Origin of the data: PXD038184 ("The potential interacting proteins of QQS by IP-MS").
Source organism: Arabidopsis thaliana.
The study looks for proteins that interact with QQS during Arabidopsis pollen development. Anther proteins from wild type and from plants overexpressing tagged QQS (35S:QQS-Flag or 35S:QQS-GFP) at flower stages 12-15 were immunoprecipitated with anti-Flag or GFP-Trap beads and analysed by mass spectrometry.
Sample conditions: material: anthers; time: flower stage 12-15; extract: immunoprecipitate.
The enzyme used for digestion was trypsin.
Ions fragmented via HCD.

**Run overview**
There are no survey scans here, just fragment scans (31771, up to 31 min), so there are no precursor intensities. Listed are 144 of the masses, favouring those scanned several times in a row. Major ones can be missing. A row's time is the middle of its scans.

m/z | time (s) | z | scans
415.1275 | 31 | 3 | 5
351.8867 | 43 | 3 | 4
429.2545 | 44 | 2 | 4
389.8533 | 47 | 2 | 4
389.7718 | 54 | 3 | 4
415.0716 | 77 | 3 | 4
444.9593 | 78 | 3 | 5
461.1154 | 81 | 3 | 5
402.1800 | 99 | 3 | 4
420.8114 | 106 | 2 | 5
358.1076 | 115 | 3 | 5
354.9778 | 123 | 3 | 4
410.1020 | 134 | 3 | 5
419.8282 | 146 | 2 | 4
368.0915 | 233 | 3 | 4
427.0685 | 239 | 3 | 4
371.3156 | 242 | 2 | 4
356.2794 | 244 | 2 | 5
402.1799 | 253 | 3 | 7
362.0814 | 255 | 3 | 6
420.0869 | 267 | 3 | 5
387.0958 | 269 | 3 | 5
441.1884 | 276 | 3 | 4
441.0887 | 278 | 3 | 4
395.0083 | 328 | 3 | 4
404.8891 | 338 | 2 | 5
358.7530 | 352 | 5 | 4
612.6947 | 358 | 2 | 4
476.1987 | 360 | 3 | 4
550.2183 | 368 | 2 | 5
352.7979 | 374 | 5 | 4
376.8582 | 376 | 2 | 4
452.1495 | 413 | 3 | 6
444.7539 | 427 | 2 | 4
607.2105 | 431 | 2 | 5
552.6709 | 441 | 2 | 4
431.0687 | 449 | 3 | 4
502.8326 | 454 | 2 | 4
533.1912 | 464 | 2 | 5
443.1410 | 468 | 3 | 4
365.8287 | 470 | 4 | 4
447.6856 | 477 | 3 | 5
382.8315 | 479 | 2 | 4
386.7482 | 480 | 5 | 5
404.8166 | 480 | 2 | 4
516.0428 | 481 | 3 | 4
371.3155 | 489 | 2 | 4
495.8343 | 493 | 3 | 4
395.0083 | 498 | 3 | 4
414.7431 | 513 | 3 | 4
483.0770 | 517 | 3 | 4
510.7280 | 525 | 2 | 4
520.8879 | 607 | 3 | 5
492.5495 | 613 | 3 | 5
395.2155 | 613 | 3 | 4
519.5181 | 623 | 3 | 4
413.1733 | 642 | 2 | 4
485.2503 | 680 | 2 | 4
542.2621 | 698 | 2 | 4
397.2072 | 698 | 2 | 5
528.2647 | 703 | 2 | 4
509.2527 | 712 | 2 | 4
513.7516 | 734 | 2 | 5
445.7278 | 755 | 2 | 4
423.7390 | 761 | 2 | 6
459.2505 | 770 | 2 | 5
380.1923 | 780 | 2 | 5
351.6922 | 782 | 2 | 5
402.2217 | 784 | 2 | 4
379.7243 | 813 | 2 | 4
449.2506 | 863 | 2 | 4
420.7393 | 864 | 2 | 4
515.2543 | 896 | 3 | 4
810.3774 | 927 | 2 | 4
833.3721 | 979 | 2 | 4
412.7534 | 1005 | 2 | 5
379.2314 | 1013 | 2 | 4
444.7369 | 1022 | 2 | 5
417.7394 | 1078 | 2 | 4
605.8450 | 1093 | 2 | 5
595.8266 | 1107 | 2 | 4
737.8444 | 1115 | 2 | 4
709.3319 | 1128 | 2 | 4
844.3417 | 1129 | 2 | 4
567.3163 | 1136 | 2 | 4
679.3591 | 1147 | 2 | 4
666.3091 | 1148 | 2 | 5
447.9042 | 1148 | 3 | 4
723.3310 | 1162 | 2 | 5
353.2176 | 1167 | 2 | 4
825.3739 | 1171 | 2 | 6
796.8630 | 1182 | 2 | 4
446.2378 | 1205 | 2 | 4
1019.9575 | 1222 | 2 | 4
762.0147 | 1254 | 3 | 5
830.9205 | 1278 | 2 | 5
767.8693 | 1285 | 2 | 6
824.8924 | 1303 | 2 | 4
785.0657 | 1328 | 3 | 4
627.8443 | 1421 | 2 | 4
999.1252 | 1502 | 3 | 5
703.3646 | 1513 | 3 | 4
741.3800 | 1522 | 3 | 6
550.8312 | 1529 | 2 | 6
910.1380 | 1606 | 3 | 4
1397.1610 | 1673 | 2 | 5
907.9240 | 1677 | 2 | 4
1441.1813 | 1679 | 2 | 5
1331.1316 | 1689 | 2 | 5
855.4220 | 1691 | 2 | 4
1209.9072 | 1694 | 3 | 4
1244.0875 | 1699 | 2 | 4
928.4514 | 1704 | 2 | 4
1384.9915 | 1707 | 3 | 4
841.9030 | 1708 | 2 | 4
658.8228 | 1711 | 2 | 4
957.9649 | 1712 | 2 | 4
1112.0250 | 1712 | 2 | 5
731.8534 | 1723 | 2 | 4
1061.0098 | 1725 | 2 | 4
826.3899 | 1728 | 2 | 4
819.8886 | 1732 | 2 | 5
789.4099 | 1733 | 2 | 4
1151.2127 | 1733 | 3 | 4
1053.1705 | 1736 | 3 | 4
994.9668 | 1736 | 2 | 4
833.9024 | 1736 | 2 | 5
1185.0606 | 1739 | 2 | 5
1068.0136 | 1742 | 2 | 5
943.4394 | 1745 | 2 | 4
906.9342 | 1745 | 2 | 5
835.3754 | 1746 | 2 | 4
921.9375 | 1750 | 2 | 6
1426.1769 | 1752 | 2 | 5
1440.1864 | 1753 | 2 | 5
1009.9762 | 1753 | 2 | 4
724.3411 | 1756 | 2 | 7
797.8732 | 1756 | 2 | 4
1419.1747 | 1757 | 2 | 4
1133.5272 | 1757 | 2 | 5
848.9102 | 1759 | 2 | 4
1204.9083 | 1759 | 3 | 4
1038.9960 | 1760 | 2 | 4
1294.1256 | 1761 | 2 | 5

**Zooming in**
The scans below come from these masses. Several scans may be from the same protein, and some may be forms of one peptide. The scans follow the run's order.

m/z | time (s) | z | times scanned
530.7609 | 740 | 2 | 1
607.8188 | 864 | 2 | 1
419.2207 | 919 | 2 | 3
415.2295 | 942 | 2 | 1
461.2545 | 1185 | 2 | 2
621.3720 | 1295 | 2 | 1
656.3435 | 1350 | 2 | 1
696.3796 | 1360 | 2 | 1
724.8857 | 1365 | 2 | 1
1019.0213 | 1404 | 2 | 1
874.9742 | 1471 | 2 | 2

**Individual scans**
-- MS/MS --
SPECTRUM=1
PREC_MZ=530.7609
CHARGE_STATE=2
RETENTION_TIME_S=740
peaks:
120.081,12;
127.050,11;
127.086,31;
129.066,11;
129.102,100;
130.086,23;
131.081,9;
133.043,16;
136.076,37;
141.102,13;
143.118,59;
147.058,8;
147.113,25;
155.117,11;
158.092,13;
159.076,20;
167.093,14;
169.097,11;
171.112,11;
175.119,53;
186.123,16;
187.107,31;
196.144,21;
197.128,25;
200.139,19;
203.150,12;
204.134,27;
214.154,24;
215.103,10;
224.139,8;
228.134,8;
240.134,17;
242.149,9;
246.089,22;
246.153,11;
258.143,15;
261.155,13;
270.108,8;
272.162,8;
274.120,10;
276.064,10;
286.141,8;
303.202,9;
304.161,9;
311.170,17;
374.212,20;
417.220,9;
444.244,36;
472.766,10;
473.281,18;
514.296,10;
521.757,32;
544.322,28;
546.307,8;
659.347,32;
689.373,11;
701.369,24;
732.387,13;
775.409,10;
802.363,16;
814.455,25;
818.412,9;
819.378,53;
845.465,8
Peptide: QIC[Carbamidomethyl]DAVQAR (prob. 90%)
Source protein: Pyrophosphate--fructose 6-phosphate 1-phosphotransferase subunit alpha 1 (PFP-ALPHA1, Q9SYP2) (or a close relative)
Labelled peaks: 175.119 y1; 246.153 y2; 374.212 y3; 473.281 y4; 544.322 y5; 659.347 y6; 819.378 y7; 242.149 b2; 158.092 y1-NH3; 224.139 b2-H2O; 214.154 a2; 521.757 parent-H2O++; 286.141 int. DAV; 133.043 imm. C(cam)

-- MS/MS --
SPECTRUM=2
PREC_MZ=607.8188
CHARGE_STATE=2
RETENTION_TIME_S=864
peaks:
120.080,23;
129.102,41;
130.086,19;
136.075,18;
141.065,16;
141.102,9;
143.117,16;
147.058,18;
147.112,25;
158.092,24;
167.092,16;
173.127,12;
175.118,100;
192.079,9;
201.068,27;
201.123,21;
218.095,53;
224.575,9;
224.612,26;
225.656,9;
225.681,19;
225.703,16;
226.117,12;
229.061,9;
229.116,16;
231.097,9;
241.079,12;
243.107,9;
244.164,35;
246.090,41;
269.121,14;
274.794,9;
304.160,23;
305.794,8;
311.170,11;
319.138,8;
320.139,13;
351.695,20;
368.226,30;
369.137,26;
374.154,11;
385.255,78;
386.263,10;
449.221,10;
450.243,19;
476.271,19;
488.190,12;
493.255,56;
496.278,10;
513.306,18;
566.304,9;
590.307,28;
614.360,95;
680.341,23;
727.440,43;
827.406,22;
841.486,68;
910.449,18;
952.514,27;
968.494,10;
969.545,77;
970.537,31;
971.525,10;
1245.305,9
Peptide: AC[Propionamide]QNITQPLR (prob. 75%)
Source protein: Formate--tetrahydrofolate ligase (THFS, Q9SPK5), if the peptide is right
Labelled peaks: 175.118 y1; 385.255 y3; 614.360 y5; 727.440 y6; 841.486 y7; 969.545 y8; 246.090 b2; 488.190 b4; 158.092 y1-NH3; 368.226 y3-NH3; 952.514 y8-NH3; 476.271 y8-H2O++; 218.095 a2; 226.117 int. QP; 243.107 int. QN

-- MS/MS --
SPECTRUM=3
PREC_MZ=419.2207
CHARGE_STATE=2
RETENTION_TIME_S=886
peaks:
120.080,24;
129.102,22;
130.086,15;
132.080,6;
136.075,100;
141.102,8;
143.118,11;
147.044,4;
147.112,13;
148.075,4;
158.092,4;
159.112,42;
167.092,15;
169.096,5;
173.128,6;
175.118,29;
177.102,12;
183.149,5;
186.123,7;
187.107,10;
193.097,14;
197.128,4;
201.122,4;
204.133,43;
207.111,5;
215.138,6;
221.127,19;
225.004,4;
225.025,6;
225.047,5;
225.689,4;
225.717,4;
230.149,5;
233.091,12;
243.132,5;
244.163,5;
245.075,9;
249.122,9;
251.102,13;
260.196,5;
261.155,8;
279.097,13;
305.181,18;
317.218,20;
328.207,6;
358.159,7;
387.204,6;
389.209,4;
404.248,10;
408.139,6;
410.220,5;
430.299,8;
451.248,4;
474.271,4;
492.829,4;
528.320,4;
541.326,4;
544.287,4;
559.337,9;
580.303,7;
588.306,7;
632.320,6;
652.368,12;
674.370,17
Peptide: YDEILGK (prob. 99%)
Source protein: Serine/threonine-protein kinase WNK2 (WNK2, Q8S8Y9)
Labelled peaks: 147.112 y1; 204.133 y2; 317.218 y3; 430.299 y4; 559.337 y5; 674.370 y6; 279.097 b2; 408.139 b3; 129.102 y1-H2O; 130.086 y1-NH3; 186.123 y2-H2O; 187.107 y2-NH3; 251.102 a2; 358.159 int. DEI; 136.075 imm. Y

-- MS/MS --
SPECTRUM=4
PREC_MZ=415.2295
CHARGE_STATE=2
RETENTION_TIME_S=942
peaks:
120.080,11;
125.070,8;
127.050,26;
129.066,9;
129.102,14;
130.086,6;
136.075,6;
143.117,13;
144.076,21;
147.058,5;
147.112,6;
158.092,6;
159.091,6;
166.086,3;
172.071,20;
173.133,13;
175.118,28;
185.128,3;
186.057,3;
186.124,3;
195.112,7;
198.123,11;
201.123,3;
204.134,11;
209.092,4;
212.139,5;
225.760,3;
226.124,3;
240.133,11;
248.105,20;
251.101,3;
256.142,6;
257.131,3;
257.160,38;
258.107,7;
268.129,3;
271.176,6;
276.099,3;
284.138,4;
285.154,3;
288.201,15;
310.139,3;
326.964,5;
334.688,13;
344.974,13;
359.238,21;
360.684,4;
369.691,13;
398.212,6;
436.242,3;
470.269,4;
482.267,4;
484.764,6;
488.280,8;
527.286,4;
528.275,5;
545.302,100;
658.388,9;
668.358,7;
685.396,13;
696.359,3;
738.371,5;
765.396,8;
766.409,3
Peptide: GNLEGALR (prob. 55%); GNLGEALR (prob. 10%)
The peaks leave doubt about the order of one residue pair.
Source protein: Protein NPG1 (NPG1, Q8GZN1), if the peptide is right
Labelled peaks under the best match: 175.118 y1; 288.201 y2; 359.238 y3; 545.302 y5; 658.388 y6; 172.071 b2; 285.154 b3; 158.092 y1-NH3; 271.176 y2-NH3; 527.286 y5-H2O; 528.275 y5-NH3; 268.129 b3-NH3; 144.076 a2; 257.160 a3; 129.066 int. GA; 185.128 int. AL; 258.107 int. EGA

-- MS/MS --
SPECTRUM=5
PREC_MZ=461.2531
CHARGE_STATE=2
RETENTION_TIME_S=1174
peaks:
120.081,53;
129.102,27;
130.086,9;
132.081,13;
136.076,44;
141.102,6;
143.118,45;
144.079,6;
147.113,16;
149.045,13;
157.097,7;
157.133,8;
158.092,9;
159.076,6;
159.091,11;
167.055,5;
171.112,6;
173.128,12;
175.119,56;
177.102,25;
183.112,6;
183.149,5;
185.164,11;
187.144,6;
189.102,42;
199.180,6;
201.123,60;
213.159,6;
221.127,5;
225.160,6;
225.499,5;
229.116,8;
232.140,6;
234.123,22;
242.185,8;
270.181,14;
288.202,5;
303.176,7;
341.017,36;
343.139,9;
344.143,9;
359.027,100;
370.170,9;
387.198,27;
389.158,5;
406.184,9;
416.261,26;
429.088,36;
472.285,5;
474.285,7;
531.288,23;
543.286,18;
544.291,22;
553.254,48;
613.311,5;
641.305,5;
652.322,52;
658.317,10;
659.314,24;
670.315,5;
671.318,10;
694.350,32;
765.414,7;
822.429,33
Peptide: VGIVFC[Propionamide]GR (prob. 75%)
Source protein: Pyrophosphate--fructose 6-phosphate 1-phosphotransferase subunit alpha 1 (PFP-ALPHA1, Q9SYP2) (or a close relative), if the peptide is right
Labelled peaks: 175.119 y1; 232.140 y2; 406.184 y3; 553.254 y4; 652.322 y5; 822.429 y7; 157.097 b2; 270.181 b3; 158.092 y1-NH3; 389.158 y3-NH3; 129.102 a2; 242.185 a3; 120.081 imm. F

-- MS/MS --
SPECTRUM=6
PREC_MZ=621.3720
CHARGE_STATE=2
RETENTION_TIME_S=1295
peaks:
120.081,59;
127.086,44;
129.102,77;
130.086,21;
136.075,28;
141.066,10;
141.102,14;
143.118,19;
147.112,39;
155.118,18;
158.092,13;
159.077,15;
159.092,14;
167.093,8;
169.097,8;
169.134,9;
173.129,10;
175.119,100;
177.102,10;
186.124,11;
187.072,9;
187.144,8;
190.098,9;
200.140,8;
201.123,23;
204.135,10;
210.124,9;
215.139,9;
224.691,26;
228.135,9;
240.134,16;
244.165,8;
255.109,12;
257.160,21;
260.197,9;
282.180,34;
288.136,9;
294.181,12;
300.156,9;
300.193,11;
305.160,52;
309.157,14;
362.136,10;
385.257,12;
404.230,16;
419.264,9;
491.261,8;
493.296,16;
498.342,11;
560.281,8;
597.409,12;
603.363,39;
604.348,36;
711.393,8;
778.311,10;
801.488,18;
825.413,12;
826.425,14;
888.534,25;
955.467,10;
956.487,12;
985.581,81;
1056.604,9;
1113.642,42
Peptide: KGAPSGFVLPIR (prob. 99%)
Source protein: Formate--tetrahydrofolate ligase (THFS, Q9SPK5)
Labelled peaks: 175.119 y1; 385.257 y3; 498.342 y4; 597.409 y5; 801.488 y7; 888.534 y8; 985.581 y9; 493.296 y9++; 1056.604 y10; 1113.642 y11; 186.124 b2; 257.160 b3; 158.092 y1-NH3; 169.097 b2-NH3; 240.134 b3-NH3; 120.081 imm. F

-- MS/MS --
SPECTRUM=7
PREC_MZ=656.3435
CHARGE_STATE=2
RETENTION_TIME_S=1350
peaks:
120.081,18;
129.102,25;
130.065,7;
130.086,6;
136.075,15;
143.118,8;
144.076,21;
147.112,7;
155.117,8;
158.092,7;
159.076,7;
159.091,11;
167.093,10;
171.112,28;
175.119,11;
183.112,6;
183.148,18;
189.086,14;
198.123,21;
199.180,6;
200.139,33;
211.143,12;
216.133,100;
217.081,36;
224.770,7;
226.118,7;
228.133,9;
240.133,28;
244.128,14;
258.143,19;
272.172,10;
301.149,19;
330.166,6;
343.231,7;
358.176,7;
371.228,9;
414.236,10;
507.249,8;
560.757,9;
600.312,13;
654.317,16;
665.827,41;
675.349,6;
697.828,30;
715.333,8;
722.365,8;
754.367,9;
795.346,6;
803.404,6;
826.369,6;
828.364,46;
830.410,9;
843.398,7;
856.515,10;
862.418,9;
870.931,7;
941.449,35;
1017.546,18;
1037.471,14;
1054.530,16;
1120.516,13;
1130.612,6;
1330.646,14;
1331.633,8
Peptide: ASVIIC[Propionamide]FTSSGR (prob. 90%)
Source protein: Pyruvate kinase (At3g52990, Q94KE3)
Labelled peaks: 175.119 y1; 507.249 y5; 654.317 y6; 828.364 y7; 941.449 y8; 1054.530 y9; 159.076 b2; 258.143 b3; 371.228 b4; 158.092 y1-NH3; 240.133 b3-H2O; 343.231 a4; 120.081 imm. F

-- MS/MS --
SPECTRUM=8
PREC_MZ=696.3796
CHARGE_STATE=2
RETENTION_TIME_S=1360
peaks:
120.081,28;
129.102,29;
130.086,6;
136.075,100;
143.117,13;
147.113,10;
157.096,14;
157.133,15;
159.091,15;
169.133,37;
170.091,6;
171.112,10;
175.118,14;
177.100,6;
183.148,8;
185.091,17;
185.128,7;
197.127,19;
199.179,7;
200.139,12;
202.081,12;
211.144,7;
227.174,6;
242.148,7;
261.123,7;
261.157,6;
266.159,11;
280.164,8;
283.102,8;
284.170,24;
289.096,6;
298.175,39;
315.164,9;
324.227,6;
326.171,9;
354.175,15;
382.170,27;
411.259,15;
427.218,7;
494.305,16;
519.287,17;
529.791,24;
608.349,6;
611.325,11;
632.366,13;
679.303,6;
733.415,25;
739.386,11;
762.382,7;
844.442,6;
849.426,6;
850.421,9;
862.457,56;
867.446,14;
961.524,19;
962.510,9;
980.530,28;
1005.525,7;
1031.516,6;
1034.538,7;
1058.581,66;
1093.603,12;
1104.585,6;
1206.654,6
Peptide: GLYPVETISTVGR (prob. 99%)
Source protein: Pyruvate kinase (At3g52990, Q94KE3)
Labelled peaks: 175.118 y1; 519.287 y5; 632.366 y6; 733.415 y7; 862.457 y8; 961.524 y9; 1058.581 y10; 529.791 y10++; 611.325 y11++; 171.112 b2; 844.442 y8-H2O; 143.117 a2; 326.171 int. PVE; 427.218 int. PVET; 136.075 imm. Y

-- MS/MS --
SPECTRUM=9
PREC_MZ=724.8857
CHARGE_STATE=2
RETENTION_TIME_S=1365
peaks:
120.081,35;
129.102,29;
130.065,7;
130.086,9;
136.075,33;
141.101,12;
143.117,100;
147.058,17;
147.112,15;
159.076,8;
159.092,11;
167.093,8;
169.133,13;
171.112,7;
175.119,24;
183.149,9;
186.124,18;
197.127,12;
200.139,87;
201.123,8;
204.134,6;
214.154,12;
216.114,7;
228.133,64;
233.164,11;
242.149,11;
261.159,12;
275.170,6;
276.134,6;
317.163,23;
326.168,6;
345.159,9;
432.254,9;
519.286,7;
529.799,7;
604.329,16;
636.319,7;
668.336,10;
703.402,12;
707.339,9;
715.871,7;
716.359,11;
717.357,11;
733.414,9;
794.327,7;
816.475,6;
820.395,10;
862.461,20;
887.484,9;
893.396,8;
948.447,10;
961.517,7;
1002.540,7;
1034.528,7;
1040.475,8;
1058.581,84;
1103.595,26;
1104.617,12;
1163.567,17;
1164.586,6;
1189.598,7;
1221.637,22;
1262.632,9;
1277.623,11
Peptide: [Carbamidomethyl]-GLYPVETISTVGR (prob. 35%)
Source protein: Pyruvate kinase (At3g52990, Q94KE3), if the peptide is right
Labelled peaks: 175.119 y1; 432.254 y4; 519.286 y5; 733.414 y7; 862.461 y8; 961.517 y9; 1058.581 y10; 529.799 y10++; 1221.637 y11; 228.133 b2; 716.359 b6; 200.139 a2; 326.168 int. PVE; 136.075 imm. Y

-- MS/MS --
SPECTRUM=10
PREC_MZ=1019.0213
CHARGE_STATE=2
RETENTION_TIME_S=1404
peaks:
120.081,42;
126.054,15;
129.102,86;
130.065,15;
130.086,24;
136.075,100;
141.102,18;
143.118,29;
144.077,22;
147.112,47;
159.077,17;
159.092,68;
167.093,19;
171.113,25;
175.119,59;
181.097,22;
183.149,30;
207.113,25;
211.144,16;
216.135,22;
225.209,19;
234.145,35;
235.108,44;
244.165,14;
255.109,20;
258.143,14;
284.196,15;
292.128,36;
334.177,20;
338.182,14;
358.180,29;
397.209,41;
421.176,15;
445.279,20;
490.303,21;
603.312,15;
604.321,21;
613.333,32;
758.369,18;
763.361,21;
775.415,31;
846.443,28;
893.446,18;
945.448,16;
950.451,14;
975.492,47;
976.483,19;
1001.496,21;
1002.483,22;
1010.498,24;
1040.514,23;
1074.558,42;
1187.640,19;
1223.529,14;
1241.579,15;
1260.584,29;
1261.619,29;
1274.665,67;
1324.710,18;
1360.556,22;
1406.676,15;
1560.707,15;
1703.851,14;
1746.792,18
Peptide: AYVSENVSLVEAGC[Propionamide]VNLAK (prob. 70%)
Source protein: Formate--tetrahydrofolate ligase (THFS, Q9SPK5), if the peptide is right
Labelled peaks: 147.112 y1; 445.279 y4; 775.415 y7; 846.443 y8; 975.492 y9; 1074.558 y10; 1187.640 y11; 1274.665 y12; 1703.851 y16; 235.108 b2; 334.177 b3; 763.361 b7; 129.102 y1-H2O; 130.086 y1-NH3; 893.446 y17-NH3++; 207.113 a2; 1010.498 parent-NH3++; 136.075 imm. Y

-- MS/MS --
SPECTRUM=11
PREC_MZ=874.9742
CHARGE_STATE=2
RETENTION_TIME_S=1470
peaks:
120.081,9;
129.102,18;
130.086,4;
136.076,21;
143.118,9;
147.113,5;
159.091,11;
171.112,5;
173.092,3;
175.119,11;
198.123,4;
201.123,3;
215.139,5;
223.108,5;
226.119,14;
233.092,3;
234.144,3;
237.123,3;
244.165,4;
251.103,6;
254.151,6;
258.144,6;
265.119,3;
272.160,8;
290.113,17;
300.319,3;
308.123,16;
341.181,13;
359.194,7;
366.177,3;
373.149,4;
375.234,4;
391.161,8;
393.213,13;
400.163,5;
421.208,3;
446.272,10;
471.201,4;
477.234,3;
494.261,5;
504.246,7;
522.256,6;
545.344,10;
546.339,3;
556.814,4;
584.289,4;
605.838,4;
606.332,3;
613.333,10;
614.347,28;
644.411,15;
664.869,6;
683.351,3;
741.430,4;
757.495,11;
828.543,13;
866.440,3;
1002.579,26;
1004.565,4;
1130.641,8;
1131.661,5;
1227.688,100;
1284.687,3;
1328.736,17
Peptide: YSGLTPQC[Propionamide]AIVVATVR (prob. 90%)
Source protein: Formate--tetrahydrofolate ligase (THFS, Q9SPK5)
Labelled peaks: 175.119 y1; 375.234 y3; 446.272 y4; 545.344 y5; 644.411 y6; 757.495 y7; 828.543 y8; 1002.579 y9; 1130.641 y10; 1227.688 y11; 614.347 y11++; 1328.736 y12; 664.869 y12++; 251.103 b2; 308.123 b3; 421.208 b4; 522.256 b5; 556.814 y10-H2O++; 605.838 y11-NH3++; 233.092 b2-H2O; 290.113 b3-H2O; 504.246 b5-H2O; 223.108 a2; 393.213 a4; 494.261 a5; 143.118 int. GL-CO; 171.112 int. GL; 173.092 int. AT; 198.123 int. PQ-CO; 201.123 int. TV; 215.139 int. LT; 226.119 int. PQ; 254.151 int. GLT-H2O; 258.144 int. SGL; 272.160 int. GLT; 359.194 int. SGLT; 400.163 int. PQC[Propionamide]; 471.201 int. PQC[Propionamide]A; 584.289 int. PQC[Propionamide]AI; 683.351 int. PQC[Propionamide]AIV; 136.076 imm. Y

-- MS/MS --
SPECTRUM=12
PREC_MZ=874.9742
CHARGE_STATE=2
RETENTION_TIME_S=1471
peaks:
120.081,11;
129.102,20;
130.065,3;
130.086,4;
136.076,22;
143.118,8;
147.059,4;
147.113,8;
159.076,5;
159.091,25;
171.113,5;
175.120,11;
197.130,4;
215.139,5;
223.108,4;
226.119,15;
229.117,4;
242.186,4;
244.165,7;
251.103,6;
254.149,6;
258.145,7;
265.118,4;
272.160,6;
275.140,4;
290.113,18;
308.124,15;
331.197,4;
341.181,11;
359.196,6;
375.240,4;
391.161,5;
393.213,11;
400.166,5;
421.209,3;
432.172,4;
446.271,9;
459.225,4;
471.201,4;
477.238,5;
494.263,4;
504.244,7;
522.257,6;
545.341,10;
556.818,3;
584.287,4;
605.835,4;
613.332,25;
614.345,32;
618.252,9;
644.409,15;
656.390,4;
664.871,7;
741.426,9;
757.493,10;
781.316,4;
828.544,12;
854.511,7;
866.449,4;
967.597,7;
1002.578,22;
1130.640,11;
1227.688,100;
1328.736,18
The same precursor as scan 11 and at about the same time. The peaks in common include scan 11's y6, y7, y9, y10, y11, y11++, y12 and y12++.
Peptide: YSGLTPQC[Propionamide]AIVVATVR (prob. 75%)
Source protein: Formate--tetrahydrofolate ligase (THFS, Q9SPK5), if the peptide is right
Labelled peaks: 175.120 y1; 375.240 y3; 446.271 y4; 545.341 y5; 644.409 y6; 757.493 y7; 1002.578 y9; 1130.640 y10; 1227.688 y11; 614.345 y11++; 1328.736 y12; 664.871 y12++; 251.103 b2; 308.124 b3; 421.209 b4; 522.257 b5; 556.818 y10-H2O++; 605.835 y11-NH3++; 290.113 b3-H2O; 504.244 b5-H2O; 223.108 a2; 393.213 a4; 494.263 a5; 866.449 parent-NH3++; 143.118 int. GL-CO; 171.113 int. GL; 197.130 int. LT-H2O; 215.139 int. LT; 226.119 int. PQ; 254.149 int. GLT-H2O; 258.145 int. SGL; 272.160 int. GLT; 400.166 int. PQC[Propionamide]; 471.201 int. PQC[Propionamide]A; 584.287 int. PQC[Propionamide]AI; 136.076 imm. Y

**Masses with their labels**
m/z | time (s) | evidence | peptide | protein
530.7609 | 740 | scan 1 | QIC[Carbamidomethyl]DAVQAR | PFP-ALPHA1 (or a close relative)
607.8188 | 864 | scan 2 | AC[Propionamide]QNITQPLR (uncertain) | THFS, if the peptide is right
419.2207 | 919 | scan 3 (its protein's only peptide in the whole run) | YDEILGK | WNK2 (rests on one peptide)
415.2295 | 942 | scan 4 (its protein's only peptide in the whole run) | GNLEGALR (uncertain) | NPG1, if the peptide is right (rests on one peptide)
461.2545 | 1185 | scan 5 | VGIVFC[Propionamide]GR (uncertain) | PFP-ALPHA1 (or a close relative), if the peptide is right
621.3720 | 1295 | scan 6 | KGAPSGFVLPIR | THFS
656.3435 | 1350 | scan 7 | ASVIIC[Propionamide]FTSSGR | Pyruvate kinase (Q94KE3)
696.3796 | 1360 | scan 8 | GLYPVETISTVGR | Pyruvate kinase (Q94KE3)
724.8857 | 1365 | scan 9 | [Carbamidomethyl]-GLYPVETISTVGR (only a guess) | Pyruvate kinase (Q94KE3), if the peptide is right
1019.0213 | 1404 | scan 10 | AYVSENVSLVEAGC[Propionamide]VNLAK (uncertain) | THFS, if the peptide is right
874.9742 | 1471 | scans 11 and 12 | YSGLTPQC[Propionamide]AIVVATVR | THFS

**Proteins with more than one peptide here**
- Scans 6 and 11: 2 peptides of Formate--tetrahydrofolate ligase (THFS, Q9SPK5). These scans cover residues 386-401 and 577-588 of its 634 residues. Scans 2, 10 and 12 may belong here too.
- Scans 7 and 8: 2 peptides of Pyruvate kinase (At3g52990, Q94KE3). These scans cover residues 353-365 and 410-421 of its 527 residues. Scan 9 may belong here too.